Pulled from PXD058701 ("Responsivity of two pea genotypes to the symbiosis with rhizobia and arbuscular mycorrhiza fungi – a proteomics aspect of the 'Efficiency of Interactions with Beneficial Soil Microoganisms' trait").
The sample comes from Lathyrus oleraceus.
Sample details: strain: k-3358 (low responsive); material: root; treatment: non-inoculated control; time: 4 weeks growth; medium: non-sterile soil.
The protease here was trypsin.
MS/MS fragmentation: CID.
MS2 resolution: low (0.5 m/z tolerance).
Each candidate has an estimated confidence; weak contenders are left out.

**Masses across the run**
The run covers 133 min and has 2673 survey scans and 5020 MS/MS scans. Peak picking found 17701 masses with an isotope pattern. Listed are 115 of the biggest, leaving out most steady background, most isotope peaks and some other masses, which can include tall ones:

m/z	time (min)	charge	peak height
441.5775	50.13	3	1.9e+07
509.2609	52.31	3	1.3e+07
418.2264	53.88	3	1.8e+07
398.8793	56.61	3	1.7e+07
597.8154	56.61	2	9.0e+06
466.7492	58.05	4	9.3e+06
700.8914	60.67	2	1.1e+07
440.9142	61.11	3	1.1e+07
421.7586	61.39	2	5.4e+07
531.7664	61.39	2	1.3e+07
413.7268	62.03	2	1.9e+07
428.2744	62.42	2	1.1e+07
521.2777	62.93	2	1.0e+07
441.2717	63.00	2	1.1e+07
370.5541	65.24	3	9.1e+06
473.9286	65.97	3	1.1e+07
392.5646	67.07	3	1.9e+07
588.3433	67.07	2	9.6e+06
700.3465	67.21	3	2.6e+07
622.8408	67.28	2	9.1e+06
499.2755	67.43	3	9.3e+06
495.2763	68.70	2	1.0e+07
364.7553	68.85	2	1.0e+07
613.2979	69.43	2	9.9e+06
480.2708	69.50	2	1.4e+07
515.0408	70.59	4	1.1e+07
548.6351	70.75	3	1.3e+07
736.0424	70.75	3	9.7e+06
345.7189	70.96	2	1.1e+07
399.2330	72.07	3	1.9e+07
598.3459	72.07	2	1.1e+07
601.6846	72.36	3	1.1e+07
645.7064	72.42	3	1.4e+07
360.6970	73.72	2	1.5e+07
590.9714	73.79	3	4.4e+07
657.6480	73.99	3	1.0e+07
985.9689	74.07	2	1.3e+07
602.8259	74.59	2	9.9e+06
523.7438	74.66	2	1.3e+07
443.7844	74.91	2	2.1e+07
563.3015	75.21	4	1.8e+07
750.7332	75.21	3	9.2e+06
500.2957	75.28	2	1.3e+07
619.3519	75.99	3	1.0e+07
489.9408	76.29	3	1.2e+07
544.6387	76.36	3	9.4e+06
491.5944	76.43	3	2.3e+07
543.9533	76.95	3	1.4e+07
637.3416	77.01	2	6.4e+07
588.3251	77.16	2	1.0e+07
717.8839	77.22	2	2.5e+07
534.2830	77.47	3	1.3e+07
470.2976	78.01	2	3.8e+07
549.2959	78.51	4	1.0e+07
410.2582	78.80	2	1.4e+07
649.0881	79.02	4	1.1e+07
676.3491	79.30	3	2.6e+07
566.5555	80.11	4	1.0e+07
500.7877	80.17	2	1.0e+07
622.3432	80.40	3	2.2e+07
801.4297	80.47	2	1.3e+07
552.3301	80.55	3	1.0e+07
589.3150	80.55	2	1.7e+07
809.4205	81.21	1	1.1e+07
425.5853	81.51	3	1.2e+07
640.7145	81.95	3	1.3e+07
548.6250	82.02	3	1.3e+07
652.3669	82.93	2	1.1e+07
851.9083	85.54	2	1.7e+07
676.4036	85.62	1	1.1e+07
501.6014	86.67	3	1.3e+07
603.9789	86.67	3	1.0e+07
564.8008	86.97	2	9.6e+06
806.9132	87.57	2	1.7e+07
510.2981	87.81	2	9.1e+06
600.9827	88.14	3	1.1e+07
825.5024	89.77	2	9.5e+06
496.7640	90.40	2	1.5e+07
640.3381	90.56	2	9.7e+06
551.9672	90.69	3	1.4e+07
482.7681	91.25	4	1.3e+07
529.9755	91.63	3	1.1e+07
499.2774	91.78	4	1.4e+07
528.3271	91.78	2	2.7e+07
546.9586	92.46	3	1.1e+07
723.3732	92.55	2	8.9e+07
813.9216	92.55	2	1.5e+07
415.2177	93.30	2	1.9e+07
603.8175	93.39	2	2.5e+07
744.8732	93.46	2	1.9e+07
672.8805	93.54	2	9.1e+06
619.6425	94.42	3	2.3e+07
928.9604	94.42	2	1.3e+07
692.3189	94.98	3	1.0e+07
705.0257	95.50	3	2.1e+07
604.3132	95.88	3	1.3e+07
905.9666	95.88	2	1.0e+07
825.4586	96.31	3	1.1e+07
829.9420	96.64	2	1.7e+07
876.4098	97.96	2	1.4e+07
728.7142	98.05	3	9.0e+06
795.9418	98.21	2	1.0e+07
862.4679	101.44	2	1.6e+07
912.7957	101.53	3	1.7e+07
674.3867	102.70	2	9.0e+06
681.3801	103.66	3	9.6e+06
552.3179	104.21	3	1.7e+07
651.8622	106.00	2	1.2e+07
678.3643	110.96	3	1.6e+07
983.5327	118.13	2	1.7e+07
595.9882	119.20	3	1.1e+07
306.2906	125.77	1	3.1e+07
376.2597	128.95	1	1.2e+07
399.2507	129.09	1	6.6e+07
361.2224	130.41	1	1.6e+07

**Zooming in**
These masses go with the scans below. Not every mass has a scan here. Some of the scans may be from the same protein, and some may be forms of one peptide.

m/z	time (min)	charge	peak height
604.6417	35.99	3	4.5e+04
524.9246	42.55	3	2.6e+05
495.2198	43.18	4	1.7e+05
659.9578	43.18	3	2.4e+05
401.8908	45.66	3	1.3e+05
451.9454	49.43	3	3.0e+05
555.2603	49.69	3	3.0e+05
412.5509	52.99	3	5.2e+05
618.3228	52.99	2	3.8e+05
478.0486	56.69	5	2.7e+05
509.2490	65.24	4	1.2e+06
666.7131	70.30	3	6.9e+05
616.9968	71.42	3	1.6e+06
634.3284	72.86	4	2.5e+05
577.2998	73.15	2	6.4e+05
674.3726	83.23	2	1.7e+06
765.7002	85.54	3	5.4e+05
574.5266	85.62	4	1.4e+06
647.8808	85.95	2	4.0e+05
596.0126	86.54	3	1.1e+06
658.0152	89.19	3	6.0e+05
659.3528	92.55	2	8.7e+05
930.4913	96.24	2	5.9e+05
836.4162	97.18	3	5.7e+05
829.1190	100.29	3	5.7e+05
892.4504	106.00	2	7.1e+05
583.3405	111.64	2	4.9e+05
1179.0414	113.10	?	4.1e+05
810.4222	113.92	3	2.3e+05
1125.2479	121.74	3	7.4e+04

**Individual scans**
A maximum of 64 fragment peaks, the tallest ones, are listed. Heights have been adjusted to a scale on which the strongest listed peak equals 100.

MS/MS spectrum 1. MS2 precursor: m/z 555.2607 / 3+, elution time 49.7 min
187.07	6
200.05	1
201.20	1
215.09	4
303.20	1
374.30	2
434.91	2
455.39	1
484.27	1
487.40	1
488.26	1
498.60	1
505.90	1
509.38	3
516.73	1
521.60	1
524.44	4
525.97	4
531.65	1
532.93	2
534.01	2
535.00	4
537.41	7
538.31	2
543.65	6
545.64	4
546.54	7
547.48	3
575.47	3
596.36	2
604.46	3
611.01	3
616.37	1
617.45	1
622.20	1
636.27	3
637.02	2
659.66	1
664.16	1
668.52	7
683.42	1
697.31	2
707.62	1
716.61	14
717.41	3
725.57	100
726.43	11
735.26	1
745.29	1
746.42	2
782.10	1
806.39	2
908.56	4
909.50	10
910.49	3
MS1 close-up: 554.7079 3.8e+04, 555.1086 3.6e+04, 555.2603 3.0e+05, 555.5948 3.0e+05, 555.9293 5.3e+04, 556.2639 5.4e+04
Ranking: {"TLNDAVHSETSGNYR": "very high, 99%"}
Protein: Annexin (KIW84_010728, A0A9D5BE94)
Fragment assignments:
- a2, 187.07
- b2, 215.09
- y4, 509.38
- b10^2+, 535.00
- y10^2+, 575.47
- y11^2+, 611.01
- y12^2+, 668.52
- y6, 697.31
- y13-H2O^2+, 716.61
- y13^2+, 725.57

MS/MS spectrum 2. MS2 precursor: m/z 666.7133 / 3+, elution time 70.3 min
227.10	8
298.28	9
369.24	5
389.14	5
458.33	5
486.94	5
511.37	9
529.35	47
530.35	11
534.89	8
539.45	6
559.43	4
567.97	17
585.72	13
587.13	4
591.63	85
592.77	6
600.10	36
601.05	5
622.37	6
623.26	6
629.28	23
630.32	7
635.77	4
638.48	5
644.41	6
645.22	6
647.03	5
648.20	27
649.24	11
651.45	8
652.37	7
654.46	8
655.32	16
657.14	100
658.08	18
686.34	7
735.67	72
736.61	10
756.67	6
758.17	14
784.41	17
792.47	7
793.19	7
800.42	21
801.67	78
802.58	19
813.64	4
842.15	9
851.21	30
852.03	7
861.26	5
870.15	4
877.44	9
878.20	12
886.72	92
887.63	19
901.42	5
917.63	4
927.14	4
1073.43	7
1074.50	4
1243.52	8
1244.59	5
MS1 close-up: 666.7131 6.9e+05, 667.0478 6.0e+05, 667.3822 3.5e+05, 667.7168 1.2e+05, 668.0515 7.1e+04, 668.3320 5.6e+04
Ranking: unassigned

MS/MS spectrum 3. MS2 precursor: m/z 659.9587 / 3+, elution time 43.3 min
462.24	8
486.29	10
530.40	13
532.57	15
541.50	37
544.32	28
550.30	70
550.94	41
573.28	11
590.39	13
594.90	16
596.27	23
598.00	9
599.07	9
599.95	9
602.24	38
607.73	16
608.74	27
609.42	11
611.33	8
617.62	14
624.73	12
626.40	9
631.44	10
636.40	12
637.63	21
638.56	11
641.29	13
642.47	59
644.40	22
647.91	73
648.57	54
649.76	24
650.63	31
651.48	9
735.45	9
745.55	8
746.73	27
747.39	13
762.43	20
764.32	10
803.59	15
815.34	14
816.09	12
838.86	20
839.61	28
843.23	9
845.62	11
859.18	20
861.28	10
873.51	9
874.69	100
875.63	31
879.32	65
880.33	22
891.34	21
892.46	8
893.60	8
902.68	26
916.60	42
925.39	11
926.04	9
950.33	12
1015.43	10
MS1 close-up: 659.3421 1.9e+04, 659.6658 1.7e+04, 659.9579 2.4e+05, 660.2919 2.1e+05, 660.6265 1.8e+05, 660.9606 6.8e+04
Ranking: {"SSSSHYDDAHETAKWEK": "very high, 99%"}
Protein: Cytochrome c oxidase subunit 6A (KIW84_042461, A0A9D5AMQ1)
Fragment assignments:
- y3, 462.24
- b5, 486.29
- y9^2+, 550.30
- y4-NH3 or y14^3+, 573.28
- y4, 590.39
- y15^3+, 602.24
- y10^2+, 607.73
- b11^2+, 608.74
- b16^3+, 611.33
- y6-NH3, 745.55
- y6, 762.43
- b7, 764.32
- y13^2+, 815.34
- y14^2+, 859.18
- b8, 879.32
- b8 iso1, 880.33
- y7, 891.34
- y7 iso1, 892.46
- y15^2+, 902.68
- b16^2+, 916.60
- b9, 950.33

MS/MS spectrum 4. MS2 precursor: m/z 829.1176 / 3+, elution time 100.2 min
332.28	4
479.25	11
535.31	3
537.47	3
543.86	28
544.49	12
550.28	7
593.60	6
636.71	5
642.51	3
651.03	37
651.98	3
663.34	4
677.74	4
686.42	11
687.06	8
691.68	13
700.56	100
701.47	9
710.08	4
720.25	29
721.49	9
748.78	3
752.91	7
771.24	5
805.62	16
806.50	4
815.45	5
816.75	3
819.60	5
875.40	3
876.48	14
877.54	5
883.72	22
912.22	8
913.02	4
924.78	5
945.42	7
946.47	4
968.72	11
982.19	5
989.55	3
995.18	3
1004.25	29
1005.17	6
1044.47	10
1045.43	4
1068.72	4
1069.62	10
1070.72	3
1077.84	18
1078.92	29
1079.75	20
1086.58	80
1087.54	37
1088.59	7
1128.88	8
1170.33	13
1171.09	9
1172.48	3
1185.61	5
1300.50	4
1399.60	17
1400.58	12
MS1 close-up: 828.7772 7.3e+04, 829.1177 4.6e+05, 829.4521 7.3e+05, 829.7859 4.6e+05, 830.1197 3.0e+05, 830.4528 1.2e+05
Ranking: {"VGGFYGGHGIVGAQVPLGVGLAFGQK": "very high, 99%"}
Protein: Pyruvate dehydrogenase E1 component subunit alpha (KIW84_043797, A0A9D5AV12)
Fragment assignments:
- y4, 479.25
- y11^2+, 543.86
- y5, 550.28
- b14^2+, 651.03
- y6, 663.34
- b15^2+, 700.56
- y7, 720.25
- b16^2+, 748.78
- b17^2+, 805.62
- y9, 876.48
- y9 iso1, 877.54
- b19^2+, 883.72
- b10, 945.42
- b10 iso1, 946.47
- b21^2+, 968.72
- y10, 989.55
- b22^2+, 1004.25
- b11, 1044.47
- b11 iso1, 1045.43
- b23^2+, 1077.84
- y11, 1086.58
- y11 iso1, 1087.54
- b25^2+, 1170.33
- b13, 1172.48
- y12, 1185.61
- b14, 1300.50
- b15, 1399.60
- b15 iso1, 1400.58

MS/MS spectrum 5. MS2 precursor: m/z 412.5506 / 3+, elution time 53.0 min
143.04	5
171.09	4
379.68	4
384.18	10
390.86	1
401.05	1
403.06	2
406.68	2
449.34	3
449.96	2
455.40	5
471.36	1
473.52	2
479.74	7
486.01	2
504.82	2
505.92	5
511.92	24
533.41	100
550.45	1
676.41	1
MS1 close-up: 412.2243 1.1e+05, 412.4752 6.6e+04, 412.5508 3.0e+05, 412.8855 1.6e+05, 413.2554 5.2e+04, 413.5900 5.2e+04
Ranking: {"GLGVEAYGADRK": "high, 90%"}
Protein: Pyruvate dehydrogenase E1 component subunit alpha (KIW84_043797, A0A9D5AV12)
Fragment assignments:
- a2, 143.04
- b2, 171.09
- y8^2+, 455.40
- y10^2+, 533.41

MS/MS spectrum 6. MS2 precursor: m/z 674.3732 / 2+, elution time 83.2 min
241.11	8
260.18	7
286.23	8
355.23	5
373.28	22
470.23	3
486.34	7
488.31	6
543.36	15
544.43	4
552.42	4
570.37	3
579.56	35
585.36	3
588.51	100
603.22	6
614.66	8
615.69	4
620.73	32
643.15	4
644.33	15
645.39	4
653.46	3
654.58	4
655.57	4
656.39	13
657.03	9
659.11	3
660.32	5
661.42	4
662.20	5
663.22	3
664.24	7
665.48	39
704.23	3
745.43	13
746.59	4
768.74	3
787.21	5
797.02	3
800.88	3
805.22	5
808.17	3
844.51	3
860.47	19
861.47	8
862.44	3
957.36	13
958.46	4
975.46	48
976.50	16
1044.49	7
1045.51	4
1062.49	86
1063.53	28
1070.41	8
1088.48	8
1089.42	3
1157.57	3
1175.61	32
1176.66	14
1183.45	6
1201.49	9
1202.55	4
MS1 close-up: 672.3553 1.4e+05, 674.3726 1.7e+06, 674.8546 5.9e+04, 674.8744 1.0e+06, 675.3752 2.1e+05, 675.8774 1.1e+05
Ranking: {"TALSDDTTGLLLK": "very high, 99%"}
Protein: Uncharacterized protein (KIW84_020075, A0A9D4Y415)
Fragment assignments:
- y2, 260.18
- b3, 286.23
- y3, 373.28
- b5-H2O, 470.23
- y4, 486.34
- y5, 543.36
- y5 iso1, 544.43
- b6-H2O, 585.36
- y11^2+, 588.51
- b6, 603.22
- y6, 644.33
- y6 iso1, 645.39
- p-H2O^2+, 665.48
- b7, 704.23
- y7, 745.43
- y7 iso1, 746.59
- b8, 805.22
- y8, 860.47
- y8 iso1, 861.47
- b10-H2O, 957.36
- y9, 975.46
- y9 iso1, 976.50
- y10-H2O, 1044.49
- y10, 1062.49
- y10 iso1, 1063.53
- b11-H2O, 1070.41
- b11, 1088.48
- b11 iso1, 1089.42
- y11-H2O, 1157.57
- y11, 1175.61
- y11 iso1, 1176.66
- b12, 1201.49
- b12 iso1, 1202.55

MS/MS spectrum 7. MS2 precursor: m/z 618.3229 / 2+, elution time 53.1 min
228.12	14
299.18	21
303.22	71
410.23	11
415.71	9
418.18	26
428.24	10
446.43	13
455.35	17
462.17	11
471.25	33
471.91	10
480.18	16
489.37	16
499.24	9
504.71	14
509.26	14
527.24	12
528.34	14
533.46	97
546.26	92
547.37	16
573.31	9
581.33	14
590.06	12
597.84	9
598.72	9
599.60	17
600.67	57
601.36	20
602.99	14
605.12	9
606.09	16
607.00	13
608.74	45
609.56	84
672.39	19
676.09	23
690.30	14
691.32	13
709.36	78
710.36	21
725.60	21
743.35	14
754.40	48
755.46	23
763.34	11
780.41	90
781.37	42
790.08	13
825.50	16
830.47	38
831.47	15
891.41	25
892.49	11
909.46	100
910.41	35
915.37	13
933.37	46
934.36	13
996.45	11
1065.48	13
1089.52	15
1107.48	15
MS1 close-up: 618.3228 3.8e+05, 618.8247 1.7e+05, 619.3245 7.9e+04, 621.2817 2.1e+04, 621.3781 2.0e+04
Ranking: {"GLGVEAYGADRK": "very high, 99%"}
Protein: Pyruvate dehydrogenase E1 component subunit alpha (KIW84_043797, A0A9D5AV12)
Fragment assignments:
- b3, 228.12
- a4, 299.18
- y2, 303.22
- y3, 418.18
- a5, 428.24
- y8^2+, 455.35
- y4-H2O, 471.25
- y4, 489.37
- a6, 499.24
- b6-H2O, 509.26
- b6, 527.24
- y5-H2O, 528.34
- y10^2+, 533.46
- y5, 546.26
- y5 iso1, 547.37
- y11^2+, 590.06
- p-H2O^2+, 609.56
- b7-H2O, 672.39
- b7, 690.30
- y6, 709.36
- y6 iso1, 710.36
- y7-NH3, 763.34
- y7, 780.41
- y7 iso1, 781.37
- y8-H2O, 891.41
- y8-H2O iso1, 892.49
- y8, 909.46
- y8 iso1, 910.41
- b10-H2O, 915.37
- b10, 933.37
- b10 iso1, 934.36
- y10, 1065.48
- b11, 1089.52

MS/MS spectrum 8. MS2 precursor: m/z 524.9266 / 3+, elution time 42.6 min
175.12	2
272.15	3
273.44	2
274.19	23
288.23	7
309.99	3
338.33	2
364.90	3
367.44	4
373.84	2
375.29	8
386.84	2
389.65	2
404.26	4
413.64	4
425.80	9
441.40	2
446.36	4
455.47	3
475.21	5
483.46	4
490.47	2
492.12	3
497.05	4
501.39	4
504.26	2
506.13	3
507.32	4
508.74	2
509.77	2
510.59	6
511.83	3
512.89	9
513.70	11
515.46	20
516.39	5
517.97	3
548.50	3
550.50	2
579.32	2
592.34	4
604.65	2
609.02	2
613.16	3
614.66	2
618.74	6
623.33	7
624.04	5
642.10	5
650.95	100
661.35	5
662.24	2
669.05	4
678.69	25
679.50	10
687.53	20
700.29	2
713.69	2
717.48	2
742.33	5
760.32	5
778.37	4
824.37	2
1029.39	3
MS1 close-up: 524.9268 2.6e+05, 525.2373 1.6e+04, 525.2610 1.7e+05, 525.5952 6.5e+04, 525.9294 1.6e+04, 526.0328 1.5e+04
Ranking: {"AKQYYADDVDRTK": "high, 95%"}
Protein: 2-oxoglutarate dehydrogenase, mitochondrial (KIW84_035600, A0A9D4Y1Z3)
Fragment assignments:
- y6^2+, 367.44
- y3, 404.26
- y10^2+, 623.33
- y11-H2O^2+ or y11-NH3^2+, 678.69
- y11^2+, 687.53

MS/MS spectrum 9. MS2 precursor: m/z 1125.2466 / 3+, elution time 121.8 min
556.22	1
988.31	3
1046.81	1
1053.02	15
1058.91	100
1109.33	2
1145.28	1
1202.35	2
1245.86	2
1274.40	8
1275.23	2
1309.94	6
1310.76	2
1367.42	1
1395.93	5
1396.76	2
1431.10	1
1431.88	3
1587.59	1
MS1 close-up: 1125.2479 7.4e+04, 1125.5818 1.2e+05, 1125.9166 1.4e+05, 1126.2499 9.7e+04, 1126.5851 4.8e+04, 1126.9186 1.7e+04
Ranking: no reliable match

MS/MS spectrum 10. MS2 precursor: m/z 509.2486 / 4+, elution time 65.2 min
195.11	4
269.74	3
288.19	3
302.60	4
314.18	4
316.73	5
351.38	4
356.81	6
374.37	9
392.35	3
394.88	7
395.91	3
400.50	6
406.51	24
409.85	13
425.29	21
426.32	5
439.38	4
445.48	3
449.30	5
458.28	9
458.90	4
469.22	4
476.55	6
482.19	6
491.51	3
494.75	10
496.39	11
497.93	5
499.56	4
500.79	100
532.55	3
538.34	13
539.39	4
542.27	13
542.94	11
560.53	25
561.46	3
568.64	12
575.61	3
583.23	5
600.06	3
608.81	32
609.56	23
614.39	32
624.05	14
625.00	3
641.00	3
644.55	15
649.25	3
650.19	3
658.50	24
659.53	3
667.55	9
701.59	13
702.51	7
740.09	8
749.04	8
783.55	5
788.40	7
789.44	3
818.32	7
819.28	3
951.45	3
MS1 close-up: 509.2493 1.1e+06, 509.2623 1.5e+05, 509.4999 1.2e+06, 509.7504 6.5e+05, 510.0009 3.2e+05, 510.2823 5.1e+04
Ranking: {"GHHHYDAPPAYSYLHIR": "very high, 99%"}
Protein: Cytochrome c oxidase subunit 6A (KIW84_042461, A0A9D5AMQ1)
Fragment assignments:
- b2, 195.11
- y2, 288.19
- b3-H2O, 314.18
- b6^2+, 374.37
- y10^3+, 406.51
- b7^2+, 409.85
- y3, 425.29
- y3 iso1, 426.32
- b8^2+, 458.28
- b4, 469.22
- y4, 538.34
- y4 iso1, 539.39
- b10^2+, 542.27
- y9^2+, 560.53
- y14^3+, 568.64
- y10^2+, 608.81
- y15^3+ or b5-H2O, 614.39
- b11^2+, 624.05
- y11^2+, 644.55
- b12-H2O^2+, 658.50
- b12^2+, 667.55
- y5, 701.59
- y5 iso1, 702.51
- b13-H2O^2+, 740.09
- b13^2+, 749.04
- y13^2+, 783.55
- y6, 788.40
- y6 iso1, 789.44
- b7, 818.32
- b7 iso1, 819.28
- y7, 951.45

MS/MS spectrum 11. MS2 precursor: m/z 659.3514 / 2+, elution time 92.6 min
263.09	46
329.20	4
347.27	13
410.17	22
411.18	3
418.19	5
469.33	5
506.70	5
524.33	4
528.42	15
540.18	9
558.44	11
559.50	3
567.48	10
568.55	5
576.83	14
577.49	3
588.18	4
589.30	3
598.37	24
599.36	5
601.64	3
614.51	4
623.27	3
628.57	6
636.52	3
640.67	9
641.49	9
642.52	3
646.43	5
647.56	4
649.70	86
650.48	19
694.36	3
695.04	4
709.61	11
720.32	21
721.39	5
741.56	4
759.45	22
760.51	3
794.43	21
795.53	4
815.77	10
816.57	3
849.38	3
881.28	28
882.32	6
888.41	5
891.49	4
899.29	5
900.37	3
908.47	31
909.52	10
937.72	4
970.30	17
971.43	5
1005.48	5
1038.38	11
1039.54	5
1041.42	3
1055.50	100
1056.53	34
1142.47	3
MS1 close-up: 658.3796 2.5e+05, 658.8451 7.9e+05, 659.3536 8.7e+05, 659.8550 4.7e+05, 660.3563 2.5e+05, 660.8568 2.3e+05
Ranking: {"ALQREPVNFPF": "very high, 99%"}
Protein: 2-oxoglutarate dehydrogenase, mitochondrial (KIW84_035600, A0A9D4Y1Z3)
Fragment assignments:
- y2, 263.09
- y3, 410.17
- y3 iso1, 411.18
- b4, 469.33
- y4, 524.33
- b9^2+, 528.42
- y9-H2O^2+, 558.44
- y9^2+, 567.48
- b10^2+, 576.83
- b5, 598.37
- b5 iso1, 599.36
- y5, 623.27
- y6, 720.32
- y6 iso1, 721.39
- b7, 794.43
- b7 iso1, 795.53
- y7, 849.38
- b8-NH3, 891.49
- b8, 908.47
- b8 iso1, 909.52
- y8, 1005.48
- b9, 1055.50
- b9 iso1, 1056.53

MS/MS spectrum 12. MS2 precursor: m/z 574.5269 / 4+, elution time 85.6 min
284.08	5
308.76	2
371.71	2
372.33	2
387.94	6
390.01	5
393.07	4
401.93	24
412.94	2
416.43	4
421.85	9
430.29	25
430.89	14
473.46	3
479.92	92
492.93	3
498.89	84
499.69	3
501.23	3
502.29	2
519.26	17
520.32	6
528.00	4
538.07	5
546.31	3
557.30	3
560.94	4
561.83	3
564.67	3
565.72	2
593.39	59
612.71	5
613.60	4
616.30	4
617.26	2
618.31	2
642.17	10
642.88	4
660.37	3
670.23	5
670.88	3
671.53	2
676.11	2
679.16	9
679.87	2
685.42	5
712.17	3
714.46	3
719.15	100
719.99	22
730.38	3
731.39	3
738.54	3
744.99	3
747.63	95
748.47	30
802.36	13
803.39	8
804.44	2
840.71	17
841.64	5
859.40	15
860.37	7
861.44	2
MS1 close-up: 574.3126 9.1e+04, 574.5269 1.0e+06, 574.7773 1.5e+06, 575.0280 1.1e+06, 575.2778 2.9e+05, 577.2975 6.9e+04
Ranking: {"NKEFPWGPDGLFEVKEEHH": "very high, 99%"}
Protein: Cytochrome c oxidase subunit 6A (KIW84_042461, A0A9D5AMQ1)
Fragment assignments:
- b6^2+, 401.93
- b7^2+, 430.29
- y12^3+, 479.92
- y13^3+, 498.89
- b4-H2O, 501.23
- b4, 519.26
- b4 iso1, 520.32
- y15^3+, 593.39
- b5, 616.30
- y16^3+, 642.17
- y5 or y17-H2O^3+, 679.16
- y12^2+, 719.15
- y13^2+, 747.63
- b6, 802.36
- b6 iso1, 803.39
- y14^2+, 840.71
- b7, 859.40
- b7 iso1, 860.37

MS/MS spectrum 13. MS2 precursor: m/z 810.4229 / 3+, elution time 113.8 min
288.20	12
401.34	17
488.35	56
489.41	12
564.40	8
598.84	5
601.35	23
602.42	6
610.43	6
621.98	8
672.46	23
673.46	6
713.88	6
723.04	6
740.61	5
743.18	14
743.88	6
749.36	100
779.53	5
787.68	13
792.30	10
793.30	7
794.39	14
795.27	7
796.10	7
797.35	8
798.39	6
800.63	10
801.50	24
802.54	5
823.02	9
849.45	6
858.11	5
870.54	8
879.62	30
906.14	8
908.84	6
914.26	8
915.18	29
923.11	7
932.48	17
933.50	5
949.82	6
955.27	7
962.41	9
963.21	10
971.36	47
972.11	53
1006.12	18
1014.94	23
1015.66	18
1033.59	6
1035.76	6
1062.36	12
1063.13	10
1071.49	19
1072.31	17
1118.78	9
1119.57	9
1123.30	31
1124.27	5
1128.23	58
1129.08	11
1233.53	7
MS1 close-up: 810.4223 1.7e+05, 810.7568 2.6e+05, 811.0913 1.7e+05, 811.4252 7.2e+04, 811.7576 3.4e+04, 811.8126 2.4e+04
Ranking: {"LAPENRLPAAYDDAMEALSLIR": "very high, 99%"}
Protein: Alpha/beta hydrolase fold-3 domain-containing protein (KIW84_013101, A0A9D5BJG1)
Fragment assignments:
- y2, 288.20
- y3, 401.34
- y4, 488.35
- y4 iso1, 489.41
- b11^2+, 598.84
- y5, 601.35
- y5 iso1, 602.42
- y6, 672.46
- y6 iso1, 673.46
- b13^2+, 713.88
- b14^2+ or y20^3+, 749.36
- b7, 794.39
- b7 iso1, 795.27
- y7, 801.50
- y7 iso1, 802.54
- b16-H2O^2+, 870.54
- b16^2+, 879.62
- b17^2+, 915.18
- y8, 932.48
- y8 iso1, 933.50
- b9 or b18-H2O^2+, 962.41
- b18^2+, 971.36
- b19-H2O^2+, 1006.12
- b19^2+, 1014.94
- b10, 1033.59
- b20^2+, 1071.49
- y20^2+, 1123.30
- b21^2+, 1128.23
- y11, 1233.53

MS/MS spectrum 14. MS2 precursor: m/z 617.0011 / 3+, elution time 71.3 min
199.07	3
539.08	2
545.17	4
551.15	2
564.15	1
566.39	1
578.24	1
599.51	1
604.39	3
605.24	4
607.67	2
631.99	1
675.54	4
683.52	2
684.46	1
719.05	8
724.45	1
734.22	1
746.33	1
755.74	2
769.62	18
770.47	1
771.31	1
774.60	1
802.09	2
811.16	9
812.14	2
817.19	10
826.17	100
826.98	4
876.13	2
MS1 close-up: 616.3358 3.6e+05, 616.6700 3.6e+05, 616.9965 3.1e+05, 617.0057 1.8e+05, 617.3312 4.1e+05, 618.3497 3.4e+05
Ranking: {"VVLTSSMAAVAYNRNPR": "high, 90%"}
Protein: NAD-dependent epimerase/dehydratase domain-containing protein (KIW84_010005, A0A9D5B967)
Fragment assignments:
- b2, 199.07
- y12^2+, 675.54
- y13^2+, 719.05
- y14^2+, 769.62
- y15-H2O^2+, 817.19
- y15^2+, 826.17

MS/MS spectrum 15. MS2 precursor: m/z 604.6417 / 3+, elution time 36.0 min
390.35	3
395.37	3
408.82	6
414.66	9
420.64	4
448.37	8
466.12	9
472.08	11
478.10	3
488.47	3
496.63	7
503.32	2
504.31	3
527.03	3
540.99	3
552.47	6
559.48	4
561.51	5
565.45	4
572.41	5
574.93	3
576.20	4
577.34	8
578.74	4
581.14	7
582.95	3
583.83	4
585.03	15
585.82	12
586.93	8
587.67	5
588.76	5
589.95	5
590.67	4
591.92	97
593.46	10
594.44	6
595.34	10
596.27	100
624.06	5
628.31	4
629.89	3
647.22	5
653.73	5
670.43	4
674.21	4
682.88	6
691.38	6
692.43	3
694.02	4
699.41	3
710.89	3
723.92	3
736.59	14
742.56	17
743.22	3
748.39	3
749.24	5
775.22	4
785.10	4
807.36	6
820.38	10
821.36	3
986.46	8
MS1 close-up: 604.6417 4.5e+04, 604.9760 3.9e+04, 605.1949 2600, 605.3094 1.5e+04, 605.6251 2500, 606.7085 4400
Ranking: {"SRLQGQHGKENEVSSR": "high, 90%"}
Protein: Nodule-specific Glycine Rich Peptide (KIW84_020965, A0A9D5B4T5)
Fragment assignments:
- y4, 448.37
- y9^2+, 503.32
- y5, 577.34
- b6, 670.43
- b12^2+, 682.88
- y6, 691.38
- y6 iso1, 692.43
- b7, 807.36
- y7, 820.38
- y7 iso1, 821.36

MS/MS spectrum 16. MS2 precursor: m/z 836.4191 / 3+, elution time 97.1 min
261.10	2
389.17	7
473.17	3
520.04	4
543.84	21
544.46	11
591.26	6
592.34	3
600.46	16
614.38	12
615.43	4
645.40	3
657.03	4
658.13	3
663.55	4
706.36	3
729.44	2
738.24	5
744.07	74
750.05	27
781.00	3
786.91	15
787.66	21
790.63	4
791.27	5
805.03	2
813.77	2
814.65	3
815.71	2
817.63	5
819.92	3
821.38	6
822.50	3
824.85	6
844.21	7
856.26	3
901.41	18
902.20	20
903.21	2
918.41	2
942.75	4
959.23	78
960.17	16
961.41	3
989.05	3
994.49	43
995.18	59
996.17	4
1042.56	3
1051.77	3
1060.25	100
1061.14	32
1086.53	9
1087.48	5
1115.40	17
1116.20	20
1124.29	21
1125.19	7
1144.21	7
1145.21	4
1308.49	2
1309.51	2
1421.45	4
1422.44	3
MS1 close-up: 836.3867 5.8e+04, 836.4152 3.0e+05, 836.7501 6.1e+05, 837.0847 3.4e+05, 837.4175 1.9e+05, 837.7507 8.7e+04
Ranking: {"FLQMADDNPYIIPEMDPTLRK": "very high, 99%"}
Protein: 2-oxoglutarate dehydrogenase, mitochondrial (KIW84_035600, A0A9D4Y1Z3)
Fragment assignments:
- b2, 261.10
- b3, 389.17
- y9^2+, 543.84
- b5, 591.26
- b5 iso1, 592.34
- y10^2+, 600.46
- y5, 614.38
- y5 iso1, 615.43
- y11^2+, 657.03
- b6, 706.36
- y6, 729.44
- y19^3+, 750.05
- y13^2+, 786.91
- b7, 821.38
- b7 iso1, 822.50
- y14^2+, 844.21
- y15^2+, 901.41
- b8-NH3, 918.41
- y16^2+, 959.23
- y17^2+, 994.49
- y18^2+, 1060.25
- y9, 1086.53
- y9 iso1, 1087.48
- y19-H2O^2+ or y19-NH3^2+, 1115.40
- y19^2+, 1124.29
- b11, 1308.49
- b11 iso1, 1309.51

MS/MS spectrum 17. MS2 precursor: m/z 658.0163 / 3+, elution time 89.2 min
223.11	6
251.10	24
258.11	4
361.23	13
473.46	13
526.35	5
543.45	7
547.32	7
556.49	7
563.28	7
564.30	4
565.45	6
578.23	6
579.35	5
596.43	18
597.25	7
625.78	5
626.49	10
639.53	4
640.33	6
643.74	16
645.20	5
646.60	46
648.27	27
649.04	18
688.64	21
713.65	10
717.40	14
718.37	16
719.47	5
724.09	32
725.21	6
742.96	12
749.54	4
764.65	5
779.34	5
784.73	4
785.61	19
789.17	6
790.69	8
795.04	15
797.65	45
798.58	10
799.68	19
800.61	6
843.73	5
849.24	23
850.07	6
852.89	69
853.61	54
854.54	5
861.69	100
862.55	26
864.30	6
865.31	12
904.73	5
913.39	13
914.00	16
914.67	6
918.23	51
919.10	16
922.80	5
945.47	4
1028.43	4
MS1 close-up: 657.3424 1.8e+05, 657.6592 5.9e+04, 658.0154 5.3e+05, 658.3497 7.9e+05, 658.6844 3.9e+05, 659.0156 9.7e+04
Ranking: {"HLQFPAFADRLETAVEK": "very high, 98%"}
Protein: Isocitrate dehydrogenase (NAD(+)) idh1 (KIW84_043148, A0A9D5ANQ3)
Fragment assignments:
- a2, 223.11
- b2, 251.10
- y2-H2O, 258.11
- b3-H2O, 361.23
- y8^2+, 473.46
- b4, 526.35
- y5, 547.32
- b12^2+, 713.65
- y13^2+, 724.09
- y14^2+, 797.65
- b14^2+, 799.68
- b15^2+, 849.24
- y15^2+, 861.69
- b16^2+, 913.39
- y16^2+, 918.23
- y8, 945.47

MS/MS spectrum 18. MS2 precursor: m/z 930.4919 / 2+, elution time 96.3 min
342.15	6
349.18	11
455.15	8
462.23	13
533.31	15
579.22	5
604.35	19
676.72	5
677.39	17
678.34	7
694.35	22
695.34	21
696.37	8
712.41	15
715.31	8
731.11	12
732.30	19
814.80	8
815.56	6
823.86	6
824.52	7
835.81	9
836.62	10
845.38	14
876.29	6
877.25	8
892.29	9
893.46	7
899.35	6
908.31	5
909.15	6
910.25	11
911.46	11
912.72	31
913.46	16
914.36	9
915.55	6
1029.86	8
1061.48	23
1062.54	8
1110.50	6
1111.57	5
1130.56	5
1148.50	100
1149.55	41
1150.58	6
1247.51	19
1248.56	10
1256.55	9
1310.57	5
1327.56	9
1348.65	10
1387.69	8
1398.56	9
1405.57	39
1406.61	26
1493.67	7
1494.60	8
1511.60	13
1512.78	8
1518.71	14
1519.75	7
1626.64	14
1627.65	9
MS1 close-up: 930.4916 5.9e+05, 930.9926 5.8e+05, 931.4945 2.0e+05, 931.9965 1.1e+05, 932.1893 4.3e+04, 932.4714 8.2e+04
Ranking: {"VNQIGTVSESIQAALDSK": "very high, 99%"}
Protein: phosphopyruvate hydratase (KIW84_010695, A0A9D4YKS0)
Fragment assignments:
- b3, 342.15
- y3, 349.18
- b4, 455.15
- y4, 462.23
- y5, 533.31
- y6, 604.35
- b7-H2O, 694.35
- b7, 712.41
- y7-NH3, 715.31
- y7, 732.30
- y16^2+, 823.86
- y8, 845.38
- b9-H2O, 910.25
- y10, 1061.48
- y10 iso1, 1062.54
- b11-H2O, 1110.50
- y11-H2O, 1130.56
- y11, 1148.50
- y11 iso1, 1149.55
- y12, 1247.51
- y12 iso1, 1248.56
- b12, 1256.55
- b13-NH3, 1310.57
- b13, 1327.56
- y13, 1348.65
- y14-H2O, 1387.69
- b14, 1398.56
- y14, 1405.57
- y14 iso1, 1406.61
- b15-H2O, 1493.67
- b15-NH3, 1494.60
- b15, 1511.60
- b15 iso1, 1512.78
- y15, 1518.71
- y15 iso1, 1519.75
- b16, 1626.64
- b16 iso1, 1627.65

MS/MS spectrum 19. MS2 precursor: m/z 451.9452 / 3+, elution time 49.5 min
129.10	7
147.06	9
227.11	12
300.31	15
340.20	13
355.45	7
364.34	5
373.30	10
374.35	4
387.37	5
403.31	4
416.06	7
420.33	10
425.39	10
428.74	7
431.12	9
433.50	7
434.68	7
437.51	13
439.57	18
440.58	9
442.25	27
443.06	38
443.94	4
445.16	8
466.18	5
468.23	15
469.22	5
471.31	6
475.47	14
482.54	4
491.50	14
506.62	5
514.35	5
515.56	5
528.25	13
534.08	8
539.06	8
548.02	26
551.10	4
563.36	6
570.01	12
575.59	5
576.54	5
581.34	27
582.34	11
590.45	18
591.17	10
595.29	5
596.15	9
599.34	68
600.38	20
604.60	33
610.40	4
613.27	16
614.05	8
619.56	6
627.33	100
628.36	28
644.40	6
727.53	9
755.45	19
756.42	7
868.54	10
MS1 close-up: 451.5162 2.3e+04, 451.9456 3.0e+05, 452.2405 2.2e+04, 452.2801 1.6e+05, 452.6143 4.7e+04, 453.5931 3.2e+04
Ranking: {"VRNTGVKPEILK": "very high, 99%"}
Protein: 2-oxoglutarate dehydrogenase, mitochondrial (KIW84_035600, A0A9D4Y1Z3)
Fragment assignments:
- y1, 147.06
- y5^2+, 300.31
- y6^2+, 364.34
- y3, 373.30
- y8^2+, 442.25
- b4, 471.31
- b9^2+, 491.50
- b5, 528.25
- b10^2+, 548.02
- y5-H2O, 581.34
- b11-H2O^2+, 595.29
- y5, 599.34
- y5 iso1, 600.38
- b11^2+, 604.60
- b6, 627.33
- b6 iso1, 628.36
- y6, 727.53
- b7, 755.45
- b7 iso1, 756.42

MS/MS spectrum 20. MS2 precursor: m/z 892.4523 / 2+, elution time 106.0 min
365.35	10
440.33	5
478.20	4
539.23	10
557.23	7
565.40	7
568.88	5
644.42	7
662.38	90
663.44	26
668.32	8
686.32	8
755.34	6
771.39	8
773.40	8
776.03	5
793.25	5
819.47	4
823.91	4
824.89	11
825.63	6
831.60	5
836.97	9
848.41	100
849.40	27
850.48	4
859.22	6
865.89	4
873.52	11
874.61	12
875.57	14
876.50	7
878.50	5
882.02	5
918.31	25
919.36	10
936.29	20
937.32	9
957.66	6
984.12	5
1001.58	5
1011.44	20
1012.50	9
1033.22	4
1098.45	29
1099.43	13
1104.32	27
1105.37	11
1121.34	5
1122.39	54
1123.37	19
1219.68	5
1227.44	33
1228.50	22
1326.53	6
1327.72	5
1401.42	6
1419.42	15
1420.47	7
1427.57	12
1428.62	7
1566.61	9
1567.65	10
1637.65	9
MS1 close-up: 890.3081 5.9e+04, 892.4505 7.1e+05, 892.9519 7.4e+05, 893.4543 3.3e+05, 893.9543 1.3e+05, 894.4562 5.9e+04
Ranking: {"AADVTVESYWPSLFAK": "very high, 99%"}
Protein: 60S acidic ribosomal protein P1 (KIW84_052253, A0A9D5AEN7)
Fragment assignments:
- y4, 478.20
- b6-H2O, 539.23
- b6, 557.23
- y5, 565.40
- y6, 662.38
- y6 iso1, 663.44
- b7-H2O, 668.32
- b7, 686.32
- b8-H2O, 755.34
- b8, 773.40
- y7, 848.41
- y7 iso1, 849.40
- b9-H2O, 918.31
- b9-H2O iso1, 919.36
- b9, 936.29
- b9 iso1, 937.32
- y8, 1011.44
- y8 iso1, 1012.50
- y9, 1098.45
- y9 iso1, 1099.43
- b10-H2O, 1104.32
- b10-H2O iso1, 1105.37
- b10, 1122.39
- b10 iso1, 1123.37
- y10, 1227.44
- y10 iso1, 1228.50
- y11, 1326.53
- y11 iso1, 1327.72
- b13-H2O, 1401.42
- b13, 1419.42
- b13 iso1, 1420.47
- y12, 1427.57
- y12 iso1, 1428.62
- b14, 1566.61
- b14 iso1, 1567.65
- b15, 1637.65

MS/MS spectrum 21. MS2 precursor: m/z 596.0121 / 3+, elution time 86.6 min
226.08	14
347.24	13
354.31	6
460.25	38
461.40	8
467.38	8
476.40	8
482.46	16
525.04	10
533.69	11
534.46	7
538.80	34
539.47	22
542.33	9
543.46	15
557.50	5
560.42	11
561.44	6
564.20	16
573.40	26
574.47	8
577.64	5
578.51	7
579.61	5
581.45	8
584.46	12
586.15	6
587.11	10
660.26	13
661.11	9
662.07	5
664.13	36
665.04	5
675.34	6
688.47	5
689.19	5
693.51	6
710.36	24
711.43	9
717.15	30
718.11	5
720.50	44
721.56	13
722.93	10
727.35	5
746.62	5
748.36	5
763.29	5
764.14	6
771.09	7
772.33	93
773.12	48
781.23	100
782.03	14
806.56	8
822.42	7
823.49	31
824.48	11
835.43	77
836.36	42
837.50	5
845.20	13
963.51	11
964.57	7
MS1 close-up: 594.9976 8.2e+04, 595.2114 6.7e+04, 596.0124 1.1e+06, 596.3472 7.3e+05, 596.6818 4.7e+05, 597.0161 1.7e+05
Ranking: no reliable match

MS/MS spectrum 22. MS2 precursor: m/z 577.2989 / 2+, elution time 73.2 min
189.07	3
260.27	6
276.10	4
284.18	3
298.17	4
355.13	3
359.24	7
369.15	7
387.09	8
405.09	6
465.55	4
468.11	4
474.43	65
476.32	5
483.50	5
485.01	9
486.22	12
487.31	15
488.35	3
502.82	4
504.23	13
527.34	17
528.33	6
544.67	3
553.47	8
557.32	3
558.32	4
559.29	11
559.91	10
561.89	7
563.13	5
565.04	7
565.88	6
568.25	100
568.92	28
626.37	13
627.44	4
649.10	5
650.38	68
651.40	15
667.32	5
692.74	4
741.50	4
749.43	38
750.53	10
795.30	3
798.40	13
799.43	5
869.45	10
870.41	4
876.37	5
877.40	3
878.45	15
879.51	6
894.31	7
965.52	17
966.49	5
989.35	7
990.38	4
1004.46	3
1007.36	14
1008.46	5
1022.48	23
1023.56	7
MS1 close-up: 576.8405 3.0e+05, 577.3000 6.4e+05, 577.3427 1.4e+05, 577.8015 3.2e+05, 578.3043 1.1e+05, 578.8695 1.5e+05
Ranking: {"MGSEVYQVLK": "very high, 99%"}
Protein: phosphopyruvate hydratase (KIW84_010695, A0A9D4YKS0)
Fragment assignments:
- b2, 189.07
- y2, 260.27
- b3, 276.10
- y3, 359.24
- b4-H2O, 387.09
- b4, 405.09
- y8-H2O^2+, 474.43
- b5-H2O, 486.22
- y4, 487.31
- y4 iso1, 488.35
- b5, 504.23
- p-H2O^2+, 568.25
- y5, 650.38
- y5 iso1, 651.40
- b6, 667.32
- y6, 749.43
- y6 iso1, 750.53
- b7, 795.30
- b8-H2O, 876.37
- y7, 878.45
- y7 iso1, 879.51
- b8, 894.31
- y8, 965.52
- y8 iso1, 966.49
- y9-H2O, 1004.46
- b9, 1007.36
- b9 iso1, 1008.46
- y9, 1022.48
- y9 iso1, 1023.56

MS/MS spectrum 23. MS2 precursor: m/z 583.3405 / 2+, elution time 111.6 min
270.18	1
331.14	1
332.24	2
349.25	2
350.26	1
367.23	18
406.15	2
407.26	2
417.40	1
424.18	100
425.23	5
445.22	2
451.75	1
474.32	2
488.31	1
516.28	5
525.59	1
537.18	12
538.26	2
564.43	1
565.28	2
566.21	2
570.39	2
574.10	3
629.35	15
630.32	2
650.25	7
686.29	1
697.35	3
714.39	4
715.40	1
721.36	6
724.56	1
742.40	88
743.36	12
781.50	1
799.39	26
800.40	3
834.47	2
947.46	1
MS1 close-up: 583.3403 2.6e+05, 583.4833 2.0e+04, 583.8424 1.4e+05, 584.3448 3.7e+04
Ranking: {"AFLLALLGPNH": "very high, 99%"}
Protein: Annexin (KIW84_010728, A0A9D5BE94)
Fragment assignments:
- y3-H2O, 349.25
- y3, 367.23
- y4-H2O, 406.15
- y4, 424.18
- y4 iso1, 425.23
- b4, 445.22
- b5, 516.28
- y5, 537.18
- y5 iso1, 538.26
- b6, 629.35
- b6 iso1, 630.32
- y6, 650.25
- a7, 714.39
- y7, 721.36
- b7, 742.40
- b7 iso1, 743.36
- b8, 799.39
- b8 iso1, 800.40
- y8, 834.47

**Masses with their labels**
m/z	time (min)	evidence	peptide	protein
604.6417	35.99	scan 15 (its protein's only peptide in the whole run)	SRLQGQHGKENEVSSR	Nodule-specific Glycine Rich Peptide (A0A9D5B4T5) (rests on one peptide)
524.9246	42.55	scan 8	AKQYYADDVDRTK	2-oxoglutarate dehydrogenase, mitochondrial (A0A9D4Y1Z3)
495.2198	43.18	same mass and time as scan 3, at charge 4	SSSSHYDDAHETAKWEK	Cytochrome c oxidase subunit 6A (A0A9D5AMQ1)
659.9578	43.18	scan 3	SSSSHYDDAHETAKWEK	Cytochrome c oxidase subunit 6A (A0A9D5AMQ1)
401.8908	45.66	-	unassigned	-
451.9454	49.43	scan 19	VRNTGVKPEILK	2-oxoglutarate dehydrogenase, mitochondrial (A0A9D4Y1Z3)
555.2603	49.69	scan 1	TLNDAVHSETSGNYR	Annexin (A0A9D5BE94)
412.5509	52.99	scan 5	GLGVEAYGADRK	Pyruvate dehydrogenase E1 component subunit alpha (A0A9D5AV12)
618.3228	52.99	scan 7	GLGVEAYGADRK	Pyruvate dehydrogenase E1 component subunit alpha (A0A9D5AV12)
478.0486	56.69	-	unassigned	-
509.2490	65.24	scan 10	GHHHYDAPPAYSYLHIR	Cytochrome c oxidase subunit 6A (A0A9D5AMQ1)
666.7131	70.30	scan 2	unassigned	-
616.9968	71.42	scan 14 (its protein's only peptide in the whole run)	VVLTSSMAAVAYNRNPR	NAD-dependent epimerase/dehydratase domain-containing protein (A0A9D5B967) (rests on one peptide)
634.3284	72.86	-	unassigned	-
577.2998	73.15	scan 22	MGSEVYQVLK	phosphopyruvate hydratase (A0A9D4YKS0)
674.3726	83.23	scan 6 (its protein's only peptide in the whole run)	TALSDDTTGLLLK	Uncharacterized protein (A0A9D4Y415) (rests on one peptide)
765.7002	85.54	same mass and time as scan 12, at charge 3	NKEFPWGPDGLFEVKEEHH	Cytochrome c oxidase subunit 6A (A0A9D5AMQ1)
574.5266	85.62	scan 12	NKEFPWGPDGLFEVKEEHH	Cytochrome c oxidase subunit 6A (A0A9D5AMQ1)
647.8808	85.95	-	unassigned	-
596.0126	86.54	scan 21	unassigned	-
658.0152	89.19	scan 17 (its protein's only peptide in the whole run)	HLQFPAFADRLETAVEK	Isocitrate dehydrogenase (NAD(+)) idh1 (A0A9D5ANQ3) (rests on one peptide)
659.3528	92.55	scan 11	ALQREPVNFPF	2-oxoglutarate dehydrogenase, mitochondrial (A0A9D4Y1Z3)
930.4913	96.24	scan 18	VNQIGTVSESIQAALDSK	phosphopyruvate hydratase (A0A9D4YKS0)
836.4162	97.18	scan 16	FLQMADDNPYIIPEMDPTLRK	2-oxoglutarate dehydrogenase, mitochondrial (A0A9D4Y1Z3)
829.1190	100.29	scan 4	VGGFYGGHGIVGAQVPLGVGLAFGQK	Pyruvate dehydrogenase E1 component subunit alpha (A0A9D5AV12)
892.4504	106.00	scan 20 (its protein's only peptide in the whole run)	AADVTVESYWPSLFAK	60S acidic ribosomal protein P1 (A0A9D5AEN7) (rests on one peptide)
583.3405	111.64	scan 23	AFLLALLGPNH	Annexin (A0A9D5BE94)
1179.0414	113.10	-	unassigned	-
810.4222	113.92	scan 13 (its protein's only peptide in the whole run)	LAPENRLPAAYDDAMEALSLIR	Alpha/beta hydrolase fold-3 domain-containing protein (A0A9D5BJG1) (rests on one peptide)
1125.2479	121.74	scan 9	unassigned	-

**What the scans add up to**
- Scans 1 and 23: 2 peptides of Annexin (KIW84_010728, A0A9D5BE94). These scans cover residues 290-315 of its 315 residues.
- Scans 3, 10 and 12: 3 peptides of Cytochrome c oxidase subunit 6A (KIW84_042461, A0A9D5AMQ1). These scans cover residues 31-47 and 67-102 of its 102 residues.
- Scans 4, 5 and 7: 2 peptides of Pyruvate dehydrogenase E1 component subunit alpha (KIW84_043797, A0A9D5AV12). These scans cover residues 163-188 and 377-388 of its 395 residues.
- Scans 8, 11, 16 and 19: 4 peptides of 2-oxoglutarate dehydrogenase, mitochondrial (KIW84_035600, A0A9D4Y1Z3). These scans cover residues 381-393, 591-602, 786-806 and 1013-1023 of its 1023 residues.
- Scans 18 and 22: 2 peptides of phosphopyruvate hydratase (KIW84_010695, A0A9D4YKS0). These scans cover residues 241-250 and 403-420 of its 489 residues.